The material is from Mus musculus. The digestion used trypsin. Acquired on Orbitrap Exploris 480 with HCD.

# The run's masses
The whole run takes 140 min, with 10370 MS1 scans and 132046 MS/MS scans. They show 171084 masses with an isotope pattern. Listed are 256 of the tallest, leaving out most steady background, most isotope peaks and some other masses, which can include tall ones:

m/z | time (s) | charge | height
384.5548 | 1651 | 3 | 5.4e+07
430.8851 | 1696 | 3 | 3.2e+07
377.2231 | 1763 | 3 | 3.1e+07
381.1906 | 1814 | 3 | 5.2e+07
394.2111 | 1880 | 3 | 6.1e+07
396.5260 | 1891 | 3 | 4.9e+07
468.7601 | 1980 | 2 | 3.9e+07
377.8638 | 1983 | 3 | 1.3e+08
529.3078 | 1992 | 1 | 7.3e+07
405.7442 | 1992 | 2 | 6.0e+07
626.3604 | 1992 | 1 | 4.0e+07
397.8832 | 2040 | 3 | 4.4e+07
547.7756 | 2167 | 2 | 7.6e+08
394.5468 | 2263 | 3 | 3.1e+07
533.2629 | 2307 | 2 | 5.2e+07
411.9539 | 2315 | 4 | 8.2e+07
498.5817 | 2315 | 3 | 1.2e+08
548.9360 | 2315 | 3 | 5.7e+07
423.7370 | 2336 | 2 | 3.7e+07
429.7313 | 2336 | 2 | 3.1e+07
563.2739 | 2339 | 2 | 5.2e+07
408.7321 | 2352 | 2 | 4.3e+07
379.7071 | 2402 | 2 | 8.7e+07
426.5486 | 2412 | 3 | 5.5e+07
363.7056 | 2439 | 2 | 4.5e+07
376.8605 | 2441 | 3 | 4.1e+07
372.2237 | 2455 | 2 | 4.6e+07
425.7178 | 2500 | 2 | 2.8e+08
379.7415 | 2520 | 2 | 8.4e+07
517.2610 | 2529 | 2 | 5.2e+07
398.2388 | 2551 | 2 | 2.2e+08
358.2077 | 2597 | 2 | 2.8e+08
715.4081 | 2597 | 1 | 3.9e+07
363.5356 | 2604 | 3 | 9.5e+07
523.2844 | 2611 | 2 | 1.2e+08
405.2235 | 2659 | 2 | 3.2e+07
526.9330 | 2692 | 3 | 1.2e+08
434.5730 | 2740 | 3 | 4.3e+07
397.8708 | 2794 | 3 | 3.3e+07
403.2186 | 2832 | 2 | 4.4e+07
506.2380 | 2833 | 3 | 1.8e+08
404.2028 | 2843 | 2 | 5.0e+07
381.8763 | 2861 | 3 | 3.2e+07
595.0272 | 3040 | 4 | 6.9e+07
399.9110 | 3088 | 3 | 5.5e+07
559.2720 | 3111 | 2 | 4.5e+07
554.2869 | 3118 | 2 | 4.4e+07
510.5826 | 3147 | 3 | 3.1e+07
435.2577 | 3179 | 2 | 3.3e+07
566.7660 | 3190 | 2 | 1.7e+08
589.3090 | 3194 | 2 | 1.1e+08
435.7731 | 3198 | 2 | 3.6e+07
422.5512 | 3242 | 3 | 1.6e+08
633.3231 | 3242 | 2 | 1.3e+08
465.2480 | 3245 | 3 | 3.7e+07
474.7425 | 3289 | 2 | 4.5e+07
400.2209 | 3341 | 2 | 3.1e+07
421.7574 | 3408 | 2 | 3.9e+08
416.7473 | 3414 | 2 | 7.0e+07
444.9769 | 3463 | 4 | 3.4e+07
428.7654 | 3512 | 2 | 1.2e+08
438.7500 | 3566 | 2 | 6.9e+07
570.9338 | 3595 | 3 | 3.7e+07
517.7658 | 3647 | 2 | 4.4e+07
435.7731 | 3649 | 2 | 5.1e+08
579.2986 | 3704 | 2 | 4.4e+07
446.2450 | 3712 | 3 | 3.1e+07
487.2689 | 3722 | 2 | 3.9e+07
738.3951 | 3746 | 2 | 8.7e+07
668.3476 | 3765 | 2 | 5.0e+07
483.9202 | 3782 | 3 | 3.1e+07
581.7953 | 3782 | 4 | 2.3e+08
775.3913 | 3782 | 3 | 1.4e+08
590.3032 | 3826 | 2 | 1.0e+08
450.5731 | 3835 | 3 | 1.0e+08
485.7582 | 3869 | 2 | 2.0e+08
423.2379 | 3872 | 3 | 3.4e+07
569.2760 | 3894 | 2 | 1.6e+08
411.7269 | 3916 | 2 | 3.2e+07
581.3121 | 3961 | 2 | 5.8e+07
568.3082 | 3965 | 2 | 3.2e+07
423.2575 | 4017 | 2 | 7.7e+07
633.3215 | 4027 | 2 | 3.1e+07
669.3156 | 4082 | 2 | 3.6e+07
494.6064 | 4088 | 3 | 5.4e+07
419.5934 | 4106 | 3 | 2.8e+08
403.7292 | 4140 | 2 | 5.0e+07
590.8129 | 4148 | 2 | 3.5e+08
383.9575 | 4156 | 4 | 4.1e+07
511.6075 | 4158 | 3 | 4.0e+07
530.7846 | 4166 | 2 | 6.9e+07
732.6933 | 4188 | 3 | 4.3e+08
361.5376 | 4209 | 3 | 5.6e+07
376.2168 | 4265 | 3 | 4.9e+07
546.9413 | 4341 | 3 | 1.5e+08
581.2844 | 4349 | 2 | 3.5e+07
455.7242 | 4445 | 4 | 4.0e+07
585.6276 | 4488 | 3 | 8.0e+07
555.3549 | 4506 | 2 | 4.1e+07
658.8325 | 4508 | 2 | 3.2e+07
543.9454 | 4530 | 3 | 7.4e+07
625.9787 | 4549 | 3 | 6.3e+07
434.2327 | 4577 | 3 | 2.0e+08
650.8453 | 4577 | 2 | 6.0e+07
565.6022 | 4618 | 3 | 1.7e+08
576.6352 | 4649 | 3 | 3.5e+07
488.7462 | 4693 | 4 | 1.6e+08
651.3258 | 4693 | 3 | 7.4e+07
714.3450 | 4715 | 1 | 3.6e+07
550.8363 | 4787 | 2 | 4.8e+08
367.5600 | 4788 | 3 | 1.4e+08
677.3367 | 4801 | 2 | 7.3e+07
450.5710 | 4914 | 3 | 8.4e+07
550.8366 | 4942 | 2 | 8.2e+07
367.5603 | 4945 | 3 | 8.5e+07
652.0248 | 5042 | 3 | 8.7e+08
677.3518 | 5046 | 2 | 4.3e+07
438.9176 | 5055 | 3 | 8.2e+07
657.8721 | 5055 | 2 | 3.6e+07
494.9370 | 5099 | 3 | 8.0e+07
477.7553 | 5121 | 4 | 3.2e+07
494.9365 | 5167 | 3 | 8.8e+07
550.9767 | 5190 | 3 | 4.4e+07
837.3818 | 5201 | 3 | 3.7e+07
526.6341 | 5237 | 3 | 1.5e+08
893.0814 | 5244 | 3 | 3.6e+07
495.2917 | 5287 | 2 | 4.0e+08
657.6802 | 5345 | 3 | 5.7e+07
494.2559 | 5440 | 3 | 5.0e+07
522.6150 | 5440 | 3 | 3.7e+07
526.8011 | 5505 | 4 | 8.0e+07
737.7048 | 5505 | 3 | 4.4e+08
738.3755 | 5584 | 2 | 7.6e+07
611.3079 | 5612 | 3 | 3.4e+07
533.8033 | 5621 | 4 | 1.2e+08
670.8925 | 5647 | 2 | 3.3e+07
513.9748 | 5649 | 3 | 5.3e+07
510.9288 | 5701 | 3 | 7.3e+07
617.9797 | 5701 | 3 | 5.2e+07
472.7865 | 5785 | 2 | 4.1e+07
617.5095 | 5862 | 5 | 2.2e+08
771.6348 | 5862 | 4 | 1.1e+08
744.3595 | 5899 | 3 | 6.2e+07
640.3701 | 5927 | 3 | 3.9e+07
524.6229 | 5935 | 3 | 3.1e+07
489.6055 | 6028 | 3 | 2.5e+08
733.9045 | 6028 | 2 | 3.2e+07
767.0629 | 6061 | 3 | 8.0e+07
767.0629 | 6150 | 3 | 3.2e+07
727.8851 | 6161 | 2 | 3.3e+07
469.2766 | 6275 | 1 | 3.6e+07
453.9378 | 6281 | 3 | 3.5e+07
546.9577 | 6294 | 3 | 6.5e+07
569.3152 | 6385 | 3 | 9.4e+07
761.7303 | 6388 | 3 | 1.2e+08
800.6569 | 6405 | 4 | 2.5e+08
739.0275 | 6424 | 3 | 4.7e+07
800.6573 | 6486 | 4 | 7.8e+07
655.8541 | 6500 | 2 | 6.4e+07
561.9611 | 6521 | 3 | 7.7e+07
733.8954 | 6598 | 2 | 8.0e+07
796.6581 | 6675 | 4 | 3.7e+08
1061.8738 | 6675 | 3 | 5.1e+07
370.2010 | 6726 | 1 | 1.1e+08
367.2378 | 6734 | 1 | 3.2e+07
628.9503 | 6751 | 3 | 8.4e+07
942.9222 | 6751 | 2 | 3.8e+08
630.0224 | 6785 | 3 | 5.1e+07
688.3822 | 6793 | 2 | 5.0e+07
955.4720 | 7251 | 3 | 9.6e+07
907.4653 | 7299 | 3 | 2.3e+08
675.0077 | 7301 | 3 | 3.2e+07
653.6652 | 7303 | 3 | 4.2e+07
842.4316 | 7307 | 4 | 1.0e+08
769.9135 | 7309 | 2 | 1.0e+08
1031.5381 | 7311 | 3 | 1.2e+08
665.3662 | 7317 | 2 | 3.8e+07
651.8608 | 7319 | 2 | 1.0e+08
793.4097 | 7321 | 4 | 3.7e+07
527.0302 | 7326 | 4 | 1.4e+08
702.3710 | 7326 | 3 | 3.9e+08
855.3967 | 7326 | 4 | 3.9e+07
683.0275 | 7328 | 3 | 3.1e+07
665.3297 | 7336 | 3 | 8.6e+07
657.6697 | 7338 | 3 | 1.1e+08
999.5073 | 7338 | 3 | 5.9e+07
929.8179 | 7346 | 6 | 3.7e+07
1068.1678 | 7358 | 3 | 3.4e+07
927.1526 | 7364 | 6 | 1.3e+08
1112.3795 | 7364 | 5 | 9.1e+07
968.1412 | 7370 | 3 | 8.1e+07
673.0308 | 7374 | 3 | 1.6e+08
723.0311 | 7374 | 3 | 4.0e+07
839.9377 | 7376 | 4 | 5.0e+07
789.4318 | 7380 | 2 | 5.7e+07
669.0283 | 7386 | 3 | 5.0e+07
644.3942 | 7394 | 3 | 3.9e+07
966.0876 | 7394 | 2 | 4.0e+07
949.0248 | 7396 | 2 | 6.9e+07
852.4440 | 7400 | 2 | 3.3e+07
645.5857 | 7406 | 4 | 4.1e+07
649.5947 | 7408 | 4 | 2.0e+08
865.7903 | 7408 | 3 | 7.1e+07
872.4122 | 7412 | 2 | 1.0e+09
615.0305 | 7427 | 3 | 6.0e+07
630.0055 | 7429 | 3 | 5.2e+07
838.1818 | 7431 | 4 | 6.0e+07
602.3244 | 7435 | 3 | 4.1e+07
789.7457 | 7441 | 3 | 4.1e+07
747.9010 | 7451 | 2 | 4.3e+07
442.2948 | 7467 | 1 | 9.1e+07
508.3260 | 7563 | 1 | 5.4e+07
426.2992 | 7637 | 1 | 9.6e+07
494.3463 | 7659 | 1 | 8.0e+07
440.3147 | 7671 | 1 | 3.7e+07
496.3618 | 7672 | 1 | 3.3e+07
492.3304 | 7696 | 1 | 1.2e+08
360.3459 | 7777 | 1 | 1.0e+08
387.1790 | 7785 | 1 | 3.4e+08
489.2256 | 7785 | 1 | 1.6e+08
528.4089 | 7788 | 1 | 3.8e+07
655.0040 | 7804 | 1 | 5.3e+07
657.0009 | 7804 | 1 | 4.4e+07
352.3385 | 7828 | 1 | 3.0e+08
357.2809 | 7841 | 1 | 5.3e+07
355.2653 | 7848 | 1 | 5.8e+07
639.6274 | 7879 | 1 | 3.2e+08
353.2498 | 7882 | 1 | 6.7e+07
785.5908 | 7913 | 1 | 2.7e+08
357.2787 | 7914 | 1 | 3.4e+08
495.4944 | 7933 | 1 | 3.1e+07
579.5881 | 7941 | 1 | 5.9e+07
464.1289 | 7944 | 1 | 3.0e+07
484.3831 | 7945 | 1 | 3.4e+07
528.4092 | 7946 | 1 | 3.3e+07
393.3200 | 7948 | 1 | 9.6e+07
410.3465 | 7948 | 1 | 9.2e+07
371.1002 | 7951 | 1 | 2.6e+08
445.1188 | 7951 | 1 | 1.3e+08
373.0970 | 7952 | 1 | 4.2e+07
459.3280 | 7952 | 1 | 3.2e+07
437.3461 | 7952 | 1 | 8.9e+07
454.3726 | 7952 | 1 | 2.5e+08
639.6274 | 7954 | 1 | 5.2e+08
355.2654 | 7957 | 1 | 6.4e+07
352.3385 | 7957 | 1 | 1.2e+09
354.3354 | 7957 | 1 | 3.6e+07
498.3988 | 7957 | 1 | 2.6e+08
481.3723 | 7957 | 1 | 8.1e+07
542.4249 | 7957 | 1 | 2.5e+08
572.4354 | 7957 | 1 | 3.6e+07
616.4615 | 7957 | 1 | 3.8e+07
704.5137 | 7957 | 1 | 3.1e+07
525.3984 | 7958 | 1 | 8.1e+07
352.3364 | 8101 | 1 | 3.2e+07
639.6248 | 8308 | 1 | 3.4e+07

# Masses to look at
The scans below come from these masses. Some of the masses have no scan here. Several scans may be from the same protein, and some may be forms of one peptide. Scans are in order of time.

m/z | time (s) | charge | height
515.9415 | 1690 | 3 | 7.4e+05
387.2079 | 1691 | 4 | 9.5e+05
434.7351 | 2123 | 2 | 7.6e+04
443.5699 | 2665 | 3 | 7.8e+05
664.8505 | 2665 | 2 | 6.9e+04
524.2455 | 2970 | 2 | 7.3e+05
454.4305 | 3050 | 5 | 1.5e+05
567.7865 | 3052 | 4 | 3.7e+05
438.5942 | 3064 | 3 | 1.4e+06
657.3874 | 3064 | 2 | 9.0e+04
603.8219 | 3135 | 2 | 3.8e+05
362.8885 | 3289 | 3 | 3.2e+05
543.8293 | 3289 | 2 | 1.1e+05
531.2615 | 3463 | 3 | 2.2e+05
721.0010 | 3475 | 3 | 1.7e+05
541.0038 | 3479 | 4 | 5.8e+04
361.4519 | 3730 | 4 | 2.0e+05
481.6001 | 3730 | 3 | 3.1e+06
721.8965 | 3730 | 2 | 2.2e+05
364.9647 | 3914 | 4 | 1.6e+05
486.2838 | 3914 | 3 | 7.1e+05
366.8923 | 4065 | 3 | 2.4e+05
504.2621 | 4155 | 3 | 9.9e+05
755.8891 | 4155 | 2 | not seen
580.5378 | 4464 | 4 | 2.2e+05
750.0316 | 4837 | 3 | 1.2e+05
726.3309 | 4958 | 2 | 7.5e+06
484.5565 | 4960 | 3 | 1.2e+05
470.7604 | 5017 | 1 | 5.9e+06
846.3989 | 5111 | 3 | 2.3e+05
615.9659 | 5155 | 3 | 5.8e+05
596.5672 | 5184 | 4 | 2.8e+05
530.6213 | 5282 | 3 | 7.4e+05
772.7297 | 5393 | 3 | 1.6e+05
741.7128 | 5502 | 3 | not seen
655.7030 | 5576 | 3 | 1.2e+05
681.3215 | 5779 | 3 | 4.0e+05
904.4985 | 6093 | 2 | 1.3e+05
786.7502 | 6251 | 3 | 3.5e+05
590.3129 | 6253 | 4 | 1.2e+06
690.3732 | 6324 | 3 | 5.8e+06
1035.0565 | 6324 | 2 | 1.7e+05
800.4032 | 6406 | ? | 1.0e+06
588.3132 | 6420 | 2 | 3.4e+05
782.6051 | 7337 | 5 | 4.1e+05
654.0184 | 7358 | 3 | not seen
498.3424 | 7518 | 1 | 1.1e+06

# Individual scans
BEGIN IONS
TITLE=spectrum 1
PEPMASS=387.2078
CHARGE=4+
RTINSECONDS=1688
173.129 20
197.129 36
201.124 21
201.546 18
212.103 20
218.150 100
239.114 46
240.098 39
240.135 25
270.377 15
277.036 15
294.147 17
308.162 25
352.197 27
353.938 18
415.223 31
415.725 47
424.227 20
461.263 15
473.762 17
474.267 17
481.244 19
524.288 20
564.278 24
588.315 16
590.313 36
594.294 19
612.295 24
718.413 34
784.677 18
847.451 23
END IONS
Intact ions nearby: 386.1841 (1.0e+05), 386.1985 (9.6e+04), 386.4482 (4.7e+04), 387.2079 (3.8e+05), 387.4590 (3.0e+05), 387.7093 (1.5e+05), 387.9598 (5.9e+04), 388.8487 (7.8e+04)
Peaks accounted for:
mz,ion
218.150,y2
239.114,b2-H2O
240.098,b2-NH3
590.313,y5
718.413,y6
415.223,y7-H2O^2
352.197,b3-H2O
847.451,y7
201.124,y2-NH3
424.227,y7^2
524.288,y9^2
481.244,b4-H2O
474.267,y8^2 13C
473.762,y8^2
Hits:
1. QQLETVEKEKDAK (high)

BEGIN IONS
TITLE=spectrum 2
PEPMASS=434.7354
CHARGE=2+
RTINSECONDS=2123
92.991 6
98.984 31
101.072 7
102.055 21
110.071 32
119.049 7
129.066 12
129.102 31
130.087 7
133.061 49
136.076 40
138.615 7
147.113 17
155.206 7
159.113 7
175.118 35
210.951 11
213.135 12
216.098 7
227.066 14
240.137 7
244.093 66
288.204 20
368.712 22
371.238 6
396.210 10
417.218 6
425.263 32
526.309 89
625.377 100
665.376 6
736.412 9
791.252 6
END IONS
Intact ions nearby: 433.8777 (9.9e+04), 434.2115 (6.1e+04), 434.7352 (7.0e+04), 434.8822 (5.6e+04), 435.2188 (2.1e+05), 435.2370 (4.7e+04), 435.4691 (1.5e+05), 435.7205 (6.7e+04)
Peaks accounted for:
mz,ion
625.377,y5
244.093,b2
175.118,y1
110.071,immonium H
425.263,y3
368.712,y6-H2O^2
102.055,immonium E
288.204,y2
227.066,b2-NH3
736.412,y6-H2O
216.098,a2
Hits:
1. NEISHLR (fairly high)

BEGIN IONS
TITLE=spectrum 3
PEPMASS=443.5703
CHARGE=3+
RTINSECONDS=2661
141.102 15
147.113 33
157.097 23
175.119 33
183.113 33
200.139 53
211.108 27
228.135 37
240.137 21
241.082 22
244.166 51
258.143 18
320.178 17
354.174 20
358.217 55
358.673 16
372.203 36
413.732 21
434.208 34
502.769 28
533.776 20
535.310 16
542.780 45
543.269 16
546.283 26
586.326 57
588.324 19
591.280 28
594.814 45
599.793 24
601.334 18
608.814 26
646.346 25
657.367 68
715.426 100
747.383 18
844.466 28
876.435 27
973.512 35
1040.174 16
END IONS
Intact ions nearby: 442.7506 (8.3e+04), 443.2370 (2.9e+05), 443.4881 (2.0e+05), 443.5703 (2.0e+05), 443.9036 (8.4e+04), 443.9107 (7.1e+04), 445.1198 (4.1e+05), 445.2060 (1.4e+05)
Peaks accounted for:
mz,ion
715.426,y6
358.217,y6^2
200.139,a2
244.166,y2
542.780,y9-NH3^2
228.135,b2
973.512,y8
147.113,y1
844.466,y7
211.108,b2-NH3
599.793,y10-NH3^2
413.732,y7-H2O^2
543.269,b9^2
Hits:
1. LNQEEPARFPK (high)

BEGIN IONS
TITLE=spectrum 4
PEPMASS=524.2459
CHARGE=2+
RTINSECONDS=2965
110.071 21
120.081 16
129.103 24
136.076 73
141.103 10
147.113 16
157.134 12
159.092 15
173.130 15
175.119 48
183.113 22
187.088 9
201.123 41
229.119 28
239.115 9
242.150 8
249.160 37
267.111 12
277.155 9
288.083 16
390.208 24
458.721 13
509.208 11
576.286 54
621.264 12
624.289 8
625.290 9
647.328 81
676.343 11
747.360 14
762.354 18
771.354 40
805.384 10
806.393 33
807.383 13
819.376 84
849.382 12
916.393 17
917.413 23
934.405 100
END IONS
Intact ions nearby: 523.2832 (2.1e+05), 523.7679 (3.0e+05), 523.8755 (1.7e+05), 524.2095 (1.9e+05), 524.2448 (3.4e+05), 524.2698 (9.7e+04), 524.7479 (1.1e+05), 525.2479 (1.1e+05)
Peaks accounted for:
mz,ion
934.405,y8
819.376,y7
647.328,y5
576.286,y4
175.119,y1
201.123,a2
229.119,b2
390.208,y3
762.354,y6
916.393,y8-H2O
288.083,internal DGD
159.092,immonium W
Hits:
1. LDGDAWTNR (high)

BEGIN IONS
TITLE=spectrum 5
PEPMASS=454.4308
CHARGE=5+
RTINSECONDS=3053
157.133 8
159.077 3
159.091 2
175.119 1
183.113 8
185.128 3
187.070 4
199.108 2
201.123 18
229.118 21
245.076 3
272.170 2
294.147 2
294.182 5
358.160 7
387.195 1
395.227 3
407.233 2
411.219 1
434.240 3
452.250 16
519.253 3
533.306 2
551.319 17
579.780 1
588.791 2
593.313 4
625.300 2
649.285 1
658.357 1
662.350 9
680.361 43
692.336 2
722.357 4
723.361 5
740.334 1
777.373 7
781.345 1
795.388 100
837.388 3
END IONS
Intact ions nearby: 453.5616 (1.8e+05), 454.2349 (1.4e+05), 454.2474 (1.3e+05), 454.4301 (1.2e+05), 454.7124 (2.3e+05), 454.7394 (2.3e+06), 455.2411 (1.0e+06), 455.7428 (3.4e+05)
Peaks accounted for:
mz,ion
229.118,b2
201.123,a2
358.160,b3
519.253,y9^2
272.170,y2
625.300,y5
411.219,b11^3
175.119,y1
740.334,y6
Hits:
1. EVEHAKIPEPTPTVDSHEPR (fairly high)

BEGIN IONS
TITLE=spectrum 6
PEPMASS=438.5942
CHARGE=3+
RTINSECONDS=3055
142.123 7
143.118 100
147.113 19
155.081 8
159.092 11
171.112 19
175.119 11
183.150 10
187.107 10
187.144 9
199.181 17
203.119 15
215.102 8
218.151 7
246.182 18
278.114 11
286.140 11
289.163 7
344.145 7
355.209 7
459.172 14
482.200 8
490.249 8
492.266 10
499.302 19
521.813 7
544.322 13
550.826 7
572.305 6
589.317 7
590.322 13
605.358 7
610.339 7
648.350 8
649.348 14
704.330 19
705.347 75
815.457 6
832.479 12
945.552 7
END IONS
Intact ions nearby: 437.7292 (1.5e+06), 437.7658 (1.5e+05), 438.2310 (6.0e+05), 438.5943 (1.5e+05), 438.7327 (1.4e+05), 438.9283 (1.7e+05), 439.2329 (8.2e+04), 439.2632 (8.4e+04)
Peaks accounted for:
mz,ion
147.113,y1
832.479,y7
492.266,y4
187.144,a2
605.358,y5
945.552,y8
218.151,y2
355.209,y3
521.813,y9^2
815.457,y7-NH3
Hits:
1. LTGPIQVIHHAK (high)

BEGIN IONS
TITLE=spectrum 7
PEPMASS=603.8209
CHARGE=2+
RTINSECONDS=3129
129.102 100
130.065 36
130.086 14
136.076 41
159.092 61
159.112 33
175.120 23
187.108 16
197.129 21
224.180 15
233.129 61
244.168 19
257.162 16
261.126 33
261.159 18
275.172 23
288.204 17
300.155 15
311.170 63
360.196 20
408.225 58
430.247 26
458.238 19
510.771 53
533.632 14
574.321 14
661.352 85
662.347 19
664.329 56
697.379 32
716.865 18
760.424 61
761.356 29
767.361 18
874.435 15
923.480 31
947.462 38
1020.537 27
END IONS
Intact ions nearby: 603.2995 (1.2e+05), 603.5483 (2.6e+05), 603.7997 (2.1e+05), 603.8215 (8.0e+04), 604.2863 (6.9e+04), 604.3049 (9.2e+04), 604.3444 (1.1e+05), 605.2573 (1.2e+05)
Peaks accounted for:
mz,ion
129.102,y1-H2O
661.352,y6
760.424,y7
510.771,y9^2
136.076,immonium Y
159.112,a2
923.480,y8
1020.537,y9
275.172,y2
257.162,y2-H2O
187.108,b2
300.155,internal GEI
130.086,y1-NH3
574.321,y5
Hits:
1. VSPYVSGEIQK (high)

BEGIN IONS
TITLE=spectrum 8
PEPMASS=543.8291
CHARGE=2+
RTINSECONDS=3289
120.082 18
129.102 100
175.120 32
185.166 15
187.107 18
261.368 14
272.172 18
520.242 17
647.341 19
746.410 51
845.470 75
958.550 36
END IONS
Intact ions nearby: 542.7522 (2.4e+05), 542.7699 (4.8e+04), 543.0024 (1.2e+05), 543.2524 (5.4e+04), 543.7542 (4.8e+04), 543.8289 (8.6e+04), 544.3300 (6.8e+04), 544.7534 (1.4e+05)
Peaks accounted for:
mz,ion
845.470,y7
746.410,y6
958.550,y8
175.120,y1
647.341,y5
Hits:
1. KLVVTIEER (high)

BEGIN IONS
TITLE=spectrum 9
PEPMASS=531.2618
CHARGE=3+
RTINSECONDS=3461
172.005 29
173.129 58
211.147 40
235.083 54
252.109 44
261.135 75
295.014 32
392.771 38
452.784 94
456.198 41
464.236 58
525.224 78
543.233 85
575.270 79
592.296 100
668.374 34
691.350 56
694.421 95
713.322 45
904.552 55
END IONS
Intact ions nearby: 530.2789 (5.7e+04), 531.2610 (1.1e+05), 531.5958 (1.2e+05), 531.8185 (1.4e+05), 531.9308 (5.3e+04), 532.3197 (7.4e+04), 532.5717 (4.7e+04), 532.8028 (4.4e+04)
Peaks accounted for:
mz,ion
592.296,y5
543.233,b5
575.270,y5-NH3
525.224,b5-H2O
464.236,y4
235.083,b2-NH3
252.109,b2
456.198,b4
Hits:
1. NHGFSLGSTVQSETK (fairly high)

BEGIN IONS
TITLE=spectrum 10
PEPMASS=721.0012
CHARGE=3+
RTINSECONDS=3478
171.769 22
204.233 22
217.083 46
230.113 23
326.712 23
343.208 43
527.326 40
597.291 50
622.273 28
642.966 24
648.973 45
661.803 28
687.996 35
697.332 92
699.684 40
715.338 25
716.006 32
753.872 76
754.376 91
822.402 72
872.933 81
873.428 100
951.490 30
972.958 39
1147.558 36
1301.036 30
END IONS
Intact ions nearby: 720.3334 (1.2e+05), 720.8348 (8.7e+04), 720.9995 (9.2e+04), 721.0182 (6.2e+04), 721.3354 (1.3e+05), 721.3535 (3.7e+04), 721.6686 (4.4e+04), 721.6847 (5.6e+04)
Peaks accounted for:
mz,ion
873.428,y15^2 13C
697.332,y12^2
754.376,y13^2 13C
872.933,y15^2
753.872,y13^2
822.402,y14^2
597.291,y10^2
217.083,b2
972.958,y17^2
715.338,parent-NH3^3
Hits:
1. TDAETHLAEMRQEAQSTSR (fairly high)

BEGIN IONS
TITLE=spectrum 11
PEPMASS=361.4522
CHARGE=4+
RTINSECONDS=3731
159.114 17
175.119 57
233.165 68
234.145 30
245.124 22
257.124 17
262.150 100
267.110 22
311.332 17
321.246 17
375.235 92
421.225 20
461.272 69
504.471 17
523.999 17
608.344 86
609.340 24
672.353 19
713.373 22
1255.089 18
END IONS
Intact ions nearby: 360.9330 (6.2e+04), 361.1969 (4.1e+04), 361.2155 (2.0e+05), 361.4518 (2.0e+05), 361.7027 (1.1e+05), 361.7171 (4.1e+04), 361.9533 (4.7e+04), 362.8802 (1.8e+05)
Peaks accounted for:
mz,ion
262.150,y2
375.235,y3
175.119,y1
245.124,y2-NH3
267.110,b2
713.373,b6
421.225,b7^2
Hits:
1. EHPHIVQNLLSR (high)

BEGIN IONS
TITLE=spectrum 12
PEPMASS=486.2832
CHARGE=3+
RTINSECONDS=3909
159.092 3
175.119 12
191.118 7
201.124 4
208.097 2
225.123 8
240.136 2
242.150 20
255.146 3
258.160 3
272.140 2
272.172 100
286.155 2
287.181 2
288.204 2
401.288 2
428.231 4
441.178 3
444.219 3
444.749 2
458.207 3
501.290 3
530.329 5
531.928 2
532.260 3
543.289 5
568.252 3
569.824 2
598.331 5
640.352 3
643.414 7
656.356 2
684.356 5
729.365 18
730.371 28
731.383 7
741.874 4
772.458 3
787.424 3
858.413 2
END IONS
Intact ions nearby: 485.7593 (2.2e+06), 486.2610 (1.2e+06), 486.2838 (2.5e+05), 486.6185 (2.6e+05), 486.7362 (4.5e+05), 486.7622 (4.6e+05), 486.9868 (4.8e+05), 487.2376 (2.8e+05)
Peaks accounted for:
mz,ion
175.119,y1
643.414,y5
530.329,y4
772.458,y6
240.136,b2-H2O
401.288,y3
288.204,y2
656.356,y11-NH3^2
Hits:
1. KEVAEKELELLR (fairly high)
Apparently also in the isolation window: IQWVGDPR (2+), giving b2 242.150, y2 272.172, b3 428.231, y4 444.219, y5 543.289, y6 729.365

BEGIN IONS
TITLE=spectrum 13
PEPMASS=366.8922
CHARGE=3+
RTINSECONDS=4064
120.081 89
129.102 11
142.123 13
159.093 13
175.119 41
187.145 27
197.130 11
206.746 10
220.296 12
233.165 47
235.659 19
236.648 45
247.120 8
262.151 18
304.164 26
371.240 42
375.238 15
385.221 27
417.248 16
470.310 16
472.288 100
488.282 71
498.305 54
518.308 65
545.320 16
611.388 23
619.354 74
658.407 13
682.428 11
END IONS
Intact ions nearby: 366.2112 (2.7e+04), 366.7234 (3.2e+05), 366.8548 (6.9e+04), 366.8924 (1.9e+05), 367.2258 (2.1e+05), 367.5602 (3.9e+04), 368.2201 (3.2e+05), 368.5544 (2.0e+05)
Peaks accounted for:
mz,ion
488.282,y4
498.305,b4
175.119,y1
385.221,b3
304.164,y2
611.388,b5
417.248,y3
470.310,a4
682.428,b6
Hits:
1. IRDLIAIER (high)

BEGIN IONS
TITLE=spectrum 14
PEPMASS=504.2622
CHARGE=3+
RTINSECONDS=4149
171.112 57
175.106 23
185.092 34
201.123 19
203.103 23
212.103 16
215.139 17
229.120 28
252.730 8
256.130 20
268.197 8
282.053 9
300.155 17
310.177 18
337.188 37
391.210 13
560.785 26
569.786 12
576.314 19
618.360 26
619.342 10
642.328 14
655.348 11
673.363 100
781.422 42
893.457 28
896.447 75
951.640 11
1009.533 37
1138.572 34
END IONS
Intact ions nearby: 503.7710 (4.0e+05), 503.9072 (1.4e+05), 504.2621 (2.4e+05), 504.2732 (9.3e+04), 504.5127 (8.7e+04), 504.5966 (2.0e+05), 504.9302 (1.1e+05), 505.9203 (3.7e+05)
Peaks accounted for:
mz,ion
896.447,y7
171.112,internal AV
781.422,y6
1009.533,y8
1138.572,y9
185.092,b2-H2O
229.120,internal VE
618.360,y5
560.785,y9-H2O^2
175.106,a2
203.103,b2
256.130,b3-H2O
201.123,internal SL
300.155,internal AVE
391.210,y6^2
569.786,y9^2
Hits:
1. TTAVEIDYDSLKR (high)

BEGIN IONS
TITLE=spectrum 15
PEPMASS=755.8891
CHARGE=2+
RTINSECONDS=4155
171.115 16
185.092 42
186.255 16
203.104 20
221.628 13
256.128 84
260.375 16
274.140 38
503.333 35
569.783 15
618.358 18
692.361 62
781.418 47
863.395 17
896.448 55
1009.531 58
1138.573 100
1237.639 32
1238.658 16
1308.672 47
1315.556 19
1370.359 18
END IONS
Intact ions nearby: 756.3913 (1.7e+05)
Same neutral mass as scan 14, in a different charge state and at about the same time. The peaks in common include that scan's b2, y5, y6, y7, y8, y9 and y9^2.
Peaks accounted for:
mz,ion
1138.573,y9
256.128,b3-H2O
1009.531,y8
896.448,y7
1308.672,y11
781.418,y6
185.092,b2-H2O
274.140,b3
503.333,y4
1237.639,y10
203.104,b2
618.358,y5
569.783,y9^2
Hits:
1. TTAVEIDYDSLKR (high)

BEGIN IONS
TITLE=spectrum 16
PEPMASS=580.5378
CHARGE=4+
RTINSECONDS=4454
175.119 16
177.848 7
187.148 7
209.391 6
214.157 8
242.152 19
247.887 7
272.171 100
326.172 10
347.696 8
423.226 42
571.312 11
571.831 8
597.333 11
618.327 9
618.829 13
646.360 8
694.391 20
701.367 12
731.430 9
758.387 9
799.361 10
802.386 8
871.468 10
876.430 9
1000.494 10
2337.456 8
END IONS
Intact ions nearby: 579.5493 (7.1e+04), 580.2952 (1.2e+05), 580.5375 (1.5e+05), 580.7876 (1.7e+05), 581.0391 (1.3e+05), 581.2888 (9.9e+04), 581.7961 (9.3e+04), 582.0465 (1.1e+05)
Peaks accounted for:
mz,ion
272.171,y2
423.226,internal PPLD
694.391,y6
242.152,b2
175.119,y1
597.333,y5
326.172,internal PLD
876.430,y15^2
347.696,y6^2
214.157,a2
Hits:
1. LQYYHEHSVPSHFPPLDPR (fairly high)

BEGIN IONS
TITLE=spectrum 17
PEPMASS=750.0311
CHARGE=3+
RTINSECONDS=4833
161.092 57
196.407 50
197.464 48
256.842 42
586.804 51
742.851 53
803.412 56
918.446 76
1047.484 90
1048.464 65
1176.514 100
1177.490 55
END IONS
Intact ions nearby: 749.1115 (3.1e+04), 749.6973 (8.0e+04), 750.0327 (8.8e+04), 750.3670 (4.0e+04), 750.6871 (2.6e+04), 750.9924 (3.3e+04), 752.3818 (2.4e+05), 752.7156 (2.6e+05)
Peaks accounted for:
mz,ion
1176.514,y9
1047.484,y8
918.446,y7
803.412,y6
Hits:
1. TDGKEKEAVLEEDDDLWVR with an M+1 precursor (low)

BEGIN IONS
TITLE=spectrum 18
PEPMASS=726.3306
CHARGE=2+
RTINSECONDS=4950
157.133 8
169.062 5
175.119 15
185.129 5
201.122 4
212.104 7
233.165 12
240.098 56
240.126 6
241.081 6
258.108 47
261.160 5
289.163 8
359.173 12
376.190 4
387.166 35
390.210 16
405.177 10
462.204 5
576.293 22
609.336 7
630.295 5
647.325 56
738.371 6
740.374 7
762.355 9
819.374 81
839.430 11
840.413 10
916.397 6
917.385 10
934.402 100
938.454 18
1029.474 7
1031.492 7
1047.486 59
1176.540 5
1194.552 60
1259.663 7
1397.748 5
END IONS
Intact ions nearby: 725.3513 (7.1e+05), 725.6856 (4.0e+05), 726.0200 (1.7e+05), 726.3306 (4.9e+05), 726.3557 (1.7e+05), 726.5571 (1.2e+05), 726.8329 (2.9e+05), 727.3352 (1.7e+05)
Against scan 4, this peptide measures about 404.17 Da heavier. Shared peaks include that scan's y1, y3, y4, y5, y6, y7 and y8.
Peaks accounted for:
mz,ion
934.402,y8
819.374,y7
1194.552,y10
1047.486,y9
647.325,y5
240.098,b2-H2O
258.108,b2
387.166,b3-H2O
576.293,y4
390.210,y3
175.119,y1
233.165,internal FL-CO
359.173,internal AWT
917.385,y8-NH3
405.177,b3
762.355,y6
289.163,y2
1029.474,y9-H2O
916.397,y8-H2O
241.081,b2-NH3
1176.540,y10-H2O
261.160,internal FL
630.295,y5-NH3
376.190,internal FLD
Hits:
1. EQFLDGDAWTNR (high)

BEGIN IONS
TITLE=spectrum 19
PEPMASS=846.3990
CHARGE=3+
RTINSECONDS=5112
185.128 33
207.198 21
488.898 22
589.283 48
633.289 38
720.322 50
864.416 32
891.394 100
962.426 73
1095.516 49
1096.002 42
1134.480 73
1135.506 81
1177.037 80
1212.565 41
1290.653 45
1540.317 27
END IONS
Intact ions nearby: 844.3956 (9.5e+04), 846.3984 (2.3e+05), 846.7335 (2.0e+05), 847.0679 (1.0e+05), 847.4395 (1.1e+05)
Peaks accounted for:
mz,ion
891.394,y8
1177.037,y21^2
1134.480,y11
962.426,y9
720.322,y6
1095.516,y20^2
589.283,b10^2
1290.653,b11
1212.565,y22^2
633.289,y5
185.128,b2
Hits:
1. IAYSDEVRNELLGDAGNSSENQR (fairly high)

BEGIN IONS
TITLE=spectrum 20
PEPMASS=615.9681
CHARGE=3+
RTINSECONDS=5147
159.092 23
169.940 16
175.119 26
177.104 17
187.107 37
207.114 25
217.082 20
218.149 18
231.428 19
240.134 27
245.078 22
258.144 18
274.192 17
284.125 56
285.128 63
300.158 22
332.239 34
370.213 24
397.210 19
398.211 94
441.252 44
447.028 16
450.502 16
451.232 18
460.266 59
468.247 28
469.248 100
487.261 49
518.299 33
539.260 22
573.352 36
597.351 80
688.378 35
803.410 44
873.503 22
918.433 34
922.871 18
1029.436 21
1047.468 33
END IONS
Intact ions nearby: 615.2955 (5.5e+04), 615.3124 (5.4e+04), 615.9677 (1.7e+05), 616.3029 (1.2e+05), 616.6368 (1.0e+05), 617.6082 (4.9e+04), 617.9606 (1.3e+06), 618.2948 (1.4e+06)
Peaks accounted for:
mz,ion
460.266,y3
803.410,y6
573.352,y4
688.378,y5
918.433,y7
1047.468,y8
240.134,b2-H2O
175.119,y1
159.092,immonium W
300.158,internal EAV
258.144,b2
274.192,y2
Hits:
1. EKEAVLEEDDDLWVR (high)

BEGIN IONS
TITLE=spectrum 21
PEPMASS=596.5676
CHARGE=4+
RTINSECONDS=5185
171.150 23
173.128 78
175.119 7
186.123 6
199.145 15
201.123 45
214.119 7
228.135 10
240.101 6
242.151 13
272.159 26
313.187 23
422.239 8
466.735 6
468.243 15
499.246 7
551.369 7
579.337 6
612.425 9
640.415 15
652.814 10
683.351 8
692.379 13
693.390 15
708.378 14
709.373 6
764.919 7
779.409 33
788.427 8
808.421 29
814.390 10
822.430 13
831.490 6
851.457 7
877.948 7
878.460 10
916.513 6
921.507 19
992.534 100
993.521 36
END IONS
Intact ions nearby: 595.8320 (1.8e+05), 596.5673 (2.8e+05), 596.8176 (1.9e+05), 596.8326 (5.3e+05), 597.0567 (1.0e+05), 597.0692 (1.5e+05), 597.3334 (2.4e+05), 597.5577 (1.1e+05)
Peaks accounted for:
mz,ion
708.378,y11^2
242.151,b2
822.430,y13^2
788.427,y6
499.246,b4
877.948,y14-NH3^2
764.919,y12^2
175.119,y1
579.337,y9^2
916.513,y7
Hits:
1. LQEQLQDLEELQKENKELR (fairly high)

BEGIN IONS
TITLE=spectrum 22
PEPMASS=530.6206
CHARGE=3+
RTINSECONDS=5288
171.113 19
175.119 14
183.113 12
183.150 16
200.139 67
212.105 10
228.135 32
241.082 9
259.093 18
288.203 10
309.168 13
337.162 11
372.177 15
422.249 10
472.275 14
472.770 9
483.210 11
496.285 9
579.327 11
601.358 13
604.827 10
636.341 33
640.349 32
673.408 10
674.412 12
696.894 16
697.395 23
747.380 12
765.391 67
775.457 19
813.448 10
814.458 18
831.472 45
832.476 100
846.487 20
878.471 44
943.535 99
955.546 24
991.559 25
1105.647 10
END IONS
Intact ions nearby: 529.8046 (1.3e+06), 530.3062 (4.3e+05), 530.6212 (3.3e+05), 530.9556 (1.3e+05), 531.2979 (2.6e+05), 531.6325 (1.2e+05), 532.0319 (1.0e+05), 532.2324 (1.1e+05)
Peaks accounted for:
mz,ion
765.391,y6
200.139,a2
878.471,y7
636.341,y5
228.135,b2
991.559,y8
372.177,internal EEL
747.380,y6-H2O
579.327,y4
496.285,y8^2
Hits:
1. VQEELLIEGFREK (high)

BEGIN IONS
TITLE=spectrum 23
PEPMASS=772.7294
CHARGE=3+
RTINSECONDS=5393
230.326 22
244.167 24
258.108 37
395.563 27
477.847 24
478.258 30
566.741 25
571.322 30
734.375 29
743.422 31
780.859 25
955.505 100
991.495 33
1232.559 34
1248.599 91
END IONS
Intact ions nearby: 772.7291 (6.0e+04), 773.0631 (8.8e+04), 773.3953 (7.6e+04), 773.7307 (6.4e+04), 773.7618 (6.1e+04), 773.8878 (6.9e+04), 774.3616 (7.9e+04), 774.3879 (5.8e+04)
Peaks accounted for:
mz,ion
955.505,y9
1248.599,b11
258.108,internal QE
991.495,b8
743.422,y7
571.322,b5
478.258,y9^2
734.375,b6
Hits:
1. RAIETYQEAADLPDAPTDLVK (fairly high)

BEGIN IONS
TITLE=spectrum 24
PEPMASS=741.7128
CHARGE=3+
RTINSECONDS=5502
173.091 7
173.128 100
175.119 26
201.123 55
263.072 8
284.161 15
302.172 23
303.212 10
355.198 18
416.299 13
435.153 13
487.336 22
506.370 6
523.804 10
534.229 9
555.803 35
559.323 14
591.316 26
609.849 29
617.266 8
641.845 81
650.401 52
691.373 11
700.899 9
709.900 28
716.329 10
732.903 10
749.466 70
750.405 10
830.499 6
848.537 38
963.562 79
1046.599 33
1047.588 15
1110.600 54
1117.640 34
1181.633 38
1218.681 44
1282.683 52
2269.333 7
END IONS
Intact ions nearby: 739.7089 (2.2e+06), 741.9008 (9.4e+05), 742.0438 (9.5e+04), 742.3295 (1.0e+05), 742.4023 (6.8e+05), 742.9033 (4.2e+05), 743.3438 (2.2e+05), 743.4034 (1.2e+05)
Peaks accounted for:
mz,ion
173.128,a2
641.845,y11^2
201.123,b2
1110.600,y9
1282.683,y11
1181.633,y10
555.803,y9^2
591.316,y10^2
175.119,y1
691.373,y12^2
173.091,internal TA
Hits:
1. SLPPN(+0.98)MNSVTAHTVQPPYLR (low)
2. SLPPNMN(+0.98)SVTAHTVQPPYLR (low)

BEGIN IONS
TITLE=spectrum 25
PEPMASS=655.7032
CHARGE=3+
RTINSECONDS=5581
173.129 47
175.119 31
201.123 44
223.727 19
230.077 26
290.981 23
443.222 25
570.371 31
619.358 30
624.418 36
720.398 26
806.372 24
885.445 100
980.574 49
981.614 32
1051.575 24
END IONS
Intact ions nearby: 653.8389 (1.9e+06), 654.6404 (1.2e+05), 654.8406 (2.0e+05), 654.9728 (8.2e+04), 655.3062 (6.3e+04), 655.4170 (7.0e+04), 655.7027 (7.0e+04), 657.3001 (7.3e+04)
Peaks accounted for:
mz,ion
885.445,y7
980.574,b8
624.418,b5
175.119,y1
443.222,y7^2
Hits:
1. RLLLQIENVPENQLER with an M+1 precursor (fairly high)

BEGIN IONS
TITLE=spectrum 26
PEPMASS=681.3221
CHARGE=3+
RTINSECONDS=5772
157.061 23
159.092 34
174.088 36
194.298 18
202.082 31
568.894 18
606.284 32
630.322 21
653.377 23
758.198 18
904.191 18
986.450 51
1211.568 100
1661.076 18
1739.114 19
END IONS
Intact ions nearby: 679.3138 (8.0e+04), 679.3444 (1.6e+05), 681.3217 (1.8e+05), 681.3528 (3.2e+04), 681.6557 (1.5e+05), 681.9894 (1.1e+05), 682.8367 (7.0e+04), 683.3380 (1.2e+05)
Peaks accounted for:
mz,ion
1211.568,y10
986.450,y8
174.088,a2
159.092,immonium W
606.284,y10^2
202.082,b2
Hits:
1. NSSDWKIPQDGDYEFLK (low)

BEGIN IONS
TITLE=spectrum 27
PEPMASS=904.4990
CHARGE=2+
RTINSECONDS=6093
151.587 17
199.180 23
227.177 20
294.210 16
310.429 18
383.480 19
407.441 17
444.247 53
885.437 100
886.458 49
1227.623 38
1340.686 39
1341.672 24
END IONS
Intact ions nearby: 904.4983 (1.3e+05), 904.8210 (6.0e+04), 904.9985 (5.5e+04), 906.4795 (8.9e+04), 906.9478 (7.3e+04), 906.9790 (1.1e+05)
Peaks accounted for:
mz,ion
885.437,y7
1340.686,y11
199.180,a2
227.177,b2
Hits:
1. LLLQIENVPENQLER (low)

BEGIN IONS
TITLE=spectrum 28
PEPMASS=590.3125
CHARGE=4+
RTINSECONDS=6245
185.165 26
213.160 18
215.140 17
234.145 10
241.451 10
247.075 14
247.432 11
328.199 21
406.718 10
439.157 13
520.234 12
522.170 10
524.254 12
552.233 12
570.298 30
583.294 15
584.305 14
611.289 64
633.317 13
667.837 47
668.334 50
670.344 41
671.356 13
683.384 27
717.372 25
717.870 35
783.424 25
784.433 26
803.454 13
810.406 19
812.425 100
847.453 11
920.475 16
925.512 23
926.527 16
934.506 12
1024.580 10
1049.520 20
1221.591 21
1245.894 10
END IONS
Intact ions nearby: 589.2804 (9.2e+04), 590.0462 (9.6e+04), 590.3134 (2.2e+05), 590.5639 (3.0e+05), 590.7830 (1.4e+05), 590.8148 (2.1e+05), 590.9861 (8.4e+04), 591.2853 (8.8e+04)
Peaks accounted for:
mz,ion
812.425,b7
611.289,y11^2
668.334,y12^2 13C
667.837,y12^2
670.344,y6
717.870,y13^2 13C
570.298,b5
683.384,b6
185.165,internal IV-CO
784.433,a7
717.372,y13^2
783.424,y7
925.512,b8
1221.591,y11
1049.520,y9
213.160,internal IV
920.475,y8
439.157,internal GDEH
234.145,y2
1024.580,b9
406.718,b7^2
Hits:
1. VGRQELEIVIGDEHISFTTSK (high)
Apparently also in the isolation window: GPVREGDVLTLLESER (3+), giving y4 520.234, y5 633.317, b8 810.406, y7 847.453

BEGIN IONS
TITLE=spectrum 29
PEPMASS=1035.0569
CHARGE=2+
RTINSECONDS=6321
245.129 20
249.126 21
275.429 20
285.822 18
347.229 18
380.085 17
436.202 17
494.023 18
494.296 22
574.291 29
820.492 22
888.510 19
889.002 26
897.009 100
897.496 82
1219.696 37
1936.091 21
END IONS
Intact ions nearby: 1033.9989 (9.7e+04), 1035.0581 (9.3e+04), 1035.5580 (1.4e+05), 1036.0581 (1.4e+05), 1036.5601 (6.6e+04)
Peaks accounted for:
mz,ion
897.009,y16^2
1219.696,y11
494.296,y4
820.492,y7
249.126,a2
245.129,internal PF
347.229,y3
Hits:
1. FEPFSNKGQTLVVQFTVK (fairly high)

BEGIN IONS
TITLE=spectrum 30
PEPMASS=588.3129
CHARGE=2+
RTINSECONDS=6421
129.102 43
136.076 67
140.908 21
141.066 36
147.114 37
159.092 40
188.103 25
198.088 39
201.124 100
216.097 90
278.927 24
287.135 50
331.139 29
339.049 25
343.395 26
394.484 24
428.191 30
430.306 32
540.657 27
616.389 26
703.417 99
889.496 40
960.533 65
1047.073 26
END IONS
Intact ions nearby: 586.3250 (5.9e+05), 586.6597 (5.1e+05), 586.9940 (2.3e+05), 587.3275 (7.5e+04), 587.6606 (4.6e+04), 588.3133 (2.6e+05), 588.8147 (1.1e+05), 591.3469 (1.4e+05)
Peaks accounted for:
mz,ion
703.417,y6
216.097,b2
960.533,y8
287.135,b3
129.102,y1-H2O
159.092,immonium W
889.496,y7
198.088,b2-H2O
147.114,y1
430.306,y4
331.139,internal SWG
616.389,y5
188.103,a2
Hits:
1. TNAWSWGILK (high)

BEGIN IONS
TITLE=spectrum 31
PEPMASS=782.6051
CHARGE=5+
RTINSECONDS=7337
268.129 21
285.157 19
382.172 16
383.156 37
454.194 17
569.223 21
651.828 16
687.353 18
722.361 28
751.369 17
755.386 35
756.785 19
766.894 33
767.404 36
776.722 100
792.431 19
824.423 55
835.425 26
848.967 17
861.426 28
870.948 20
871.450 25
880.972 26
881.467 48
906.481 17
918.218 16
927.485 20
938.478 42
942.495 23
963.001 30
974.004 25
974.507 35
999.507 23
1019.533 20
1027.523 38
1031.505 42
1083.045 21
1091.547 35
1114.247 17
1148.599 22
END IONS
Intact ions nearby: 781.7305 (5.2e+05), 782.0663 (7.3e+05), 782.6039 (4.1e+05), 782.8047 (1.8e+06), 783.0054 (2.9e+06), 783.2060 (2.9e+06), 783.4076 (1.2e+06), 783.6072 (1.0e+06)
Peaks accounted for:
mz,ion
1027.523,y19^2
1091.547,y20^2
766.894,y14^2
963.001,y18^2
861.426,y8
722.361,y13-H2O^2
835.425,y15^2
871.450,y16^2 13C
1083.045,y20-NH3^2
870.948,y16^2
927.485,y17^2
1019.533,b18-H2O^2
Hits:
1. LQNTLNEQRVEFAALQEALAHALTEKEGTDQELAK (low)

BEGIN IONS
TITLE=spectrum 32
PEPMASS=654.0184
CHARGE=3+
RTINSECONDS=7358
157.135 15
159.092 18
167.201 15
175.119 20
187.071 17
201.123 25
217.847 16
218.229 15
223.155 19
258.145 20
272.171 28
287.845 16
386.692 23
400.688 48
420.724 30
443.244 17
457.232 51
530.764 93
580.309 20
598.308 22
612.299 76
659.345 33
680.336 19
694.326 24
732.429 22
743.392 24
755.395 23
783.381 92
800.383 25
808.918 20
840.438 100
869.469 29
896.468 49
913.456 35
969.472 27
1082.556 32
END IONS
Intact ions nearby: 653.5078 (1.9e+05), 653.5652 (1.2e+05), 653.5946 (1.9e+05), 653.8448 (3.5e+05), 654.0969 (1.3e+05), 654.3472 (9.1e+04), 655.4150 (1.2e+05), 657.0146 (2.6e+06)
Peaks accounted for: none
Hits: no peptide assigned

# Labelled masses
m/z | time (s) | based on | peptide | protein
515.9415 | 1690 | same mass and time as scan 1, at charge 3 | QQLETVEKEKDAK | Numa1
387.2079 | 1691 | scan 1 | QQLETVEKEKDAK | Numa1
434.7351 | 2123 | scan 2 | NEISHLR | Gbp3
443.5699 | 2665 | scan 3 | LNQEEPARFPK | Fyb1
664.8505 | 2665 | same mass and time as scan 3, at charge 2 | LNQEEPARFPK | Fyb1
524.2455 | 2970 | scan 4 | LDGDAWTNR | Calr
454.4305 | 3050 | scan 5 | EVEHAKIPEPTPTVDSHEPR | Jpt2
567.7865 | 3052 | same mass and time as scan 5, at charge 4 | EVEHAKIPEPTPTVDSHEPR | Jpt2
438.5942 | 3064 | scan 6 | LTGPIQVIHHAK | Fyb1
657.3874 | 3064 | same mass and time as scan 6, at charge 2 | LTGPIQVIHHAK | Fyb1
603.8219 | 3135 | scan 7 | VSPYVSGEIQK | Ifi35
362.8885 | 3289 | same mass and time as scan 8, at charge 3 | KLVVTIEER | Gbp3
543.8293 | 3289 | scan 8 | KLVVTIEER | Gbp3
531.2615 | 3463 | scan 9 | NHGFSLGSTVQSETK | Gbp3
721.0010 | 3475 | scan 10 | TDAETHLAEMRQEAQSTSR | Numa1
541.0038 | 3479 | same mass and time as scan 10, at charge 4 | TDAETHLAEMRQEAQSTSR | Numa1
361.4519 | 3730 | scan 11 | EHPHIVQNLLSR | Arsb
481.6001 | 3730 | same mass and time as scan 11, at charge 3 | EHPHIVQNLLSR | Arsb
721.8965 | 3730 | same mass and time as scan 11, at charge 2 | EHPHIVQNLLSR | Arsb
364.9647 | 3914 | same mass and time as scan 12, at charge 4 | KEVAEKELELLR | Gbp3
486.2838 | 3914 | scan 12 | KEVAEKELELLR | Gbp3
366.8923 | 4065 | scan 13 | IRDLIAIER | Ngly1
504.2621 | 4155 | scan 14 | TTAVEIDYDSLKR | Fyb1
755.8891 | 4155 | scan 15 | TTAVEIDYDSLKR | Fyb1
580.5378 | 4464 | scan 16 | LQYYHEHSVPSHFPPLDPR | Arsb
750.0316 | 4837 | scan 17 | TDGKEKEAVLEEDDDLWVR with an M+1 precursor (uncertain) | Stxbp3, if the peptide is right
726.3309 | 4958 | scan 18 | EQFLDGDAWTNR | Calr
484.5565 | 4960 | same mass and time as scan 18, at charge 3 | EQFLDGDAWTNR | Calr
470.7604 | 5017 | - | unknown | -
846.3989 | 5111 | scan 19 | IAYSDEVRNELLGDAGNSSENQR | Vti1a
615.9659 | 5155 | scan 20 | EKEAVLEEDDDLWVR | Stxbp3
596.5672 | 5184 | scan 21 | LQEQLQDLEELQKENKELR | Numa1
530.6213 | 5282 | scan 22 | VQEELLIEGFREK | Gbp3
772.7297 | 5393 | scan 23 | RAIETYQEAADLPDAPTDLVK | Asph
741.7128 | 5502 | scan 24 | SLPPN(+0.98)MNSVTAHTVQPPYLR (only a guess) | a variant or close relative of Stam2, if the peptide is right
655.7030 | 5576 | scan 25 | RLLLQIENVPENQLER with an M+1 precursor | Gbp3
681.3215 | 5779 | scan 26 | NSSDWKIPQDGDYEFLK (uncertain) | Stk4, if the peptide is right
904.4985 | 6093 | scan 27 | LLLQIENVPENQLER (uncertain) | Gbp3, if the peptide is right
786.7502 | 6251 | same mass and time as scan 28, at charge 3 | VGRQELEIVIGDEHISFTTSK | Magohb (or a close relative)
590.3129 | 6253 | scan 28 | VGRQELEIVIGDEHISFTTSK | Magohb (or a close relative)
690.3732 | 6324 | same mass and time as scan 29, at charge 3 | FEPFSNKGQTLVVQFTVK | Calr
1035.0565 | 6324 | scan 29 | FEPFSNKGQTLVVQFTVK | Calr
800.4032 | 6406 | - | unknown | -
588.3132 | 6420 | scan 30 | TNAWSWGILK | Fyb1
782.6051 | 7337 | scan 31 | LQNTLNEQRVEFAALQEALAHALTEKEGTDQELAK (uncertain) | Numa1, if the peptide is right
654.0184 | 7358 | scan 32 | unknown | -
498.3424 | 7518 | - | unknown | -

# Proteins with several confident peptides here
- Scans 1, 10 and 21: 3 peptides of Nuclear mitotic apparatus protein 1 (Numa1, E9Q7G0). These scans cover residues 598-610, 1481-1499 and 1613-1631 of its 2094 residues. Scan 31 may belong here too.
- Scans 2, 8, 9, 12, 22 and 25: 6 peptides of Guanylate-binding protein 3 (Gbp3, Q61107). These scans cover residues 56-70, 238-253, 376-384, 489-500, 549-561 and 567-573 of its 620 residues. Scan 27 may belong here too.
- Scans 3, 6, 14, 15 and 30: 4 peptides of FYN-binding protein 1 (Fyb1, O35601). These scans cover residues 294-304, 494-505, 552-564 and 635-644 of its 819 residues.
- Scans 4, 18 and 29: 3 peptides of Calreticulin (Calr, P14211). These scans cover residues 25-36 and 81-98 of its 416 residues.
- Scans 11 and 16: 2 peptides of Arylsulfatase B (Arsb, P50429). These scans cover residues 491-521 of its 534 residues.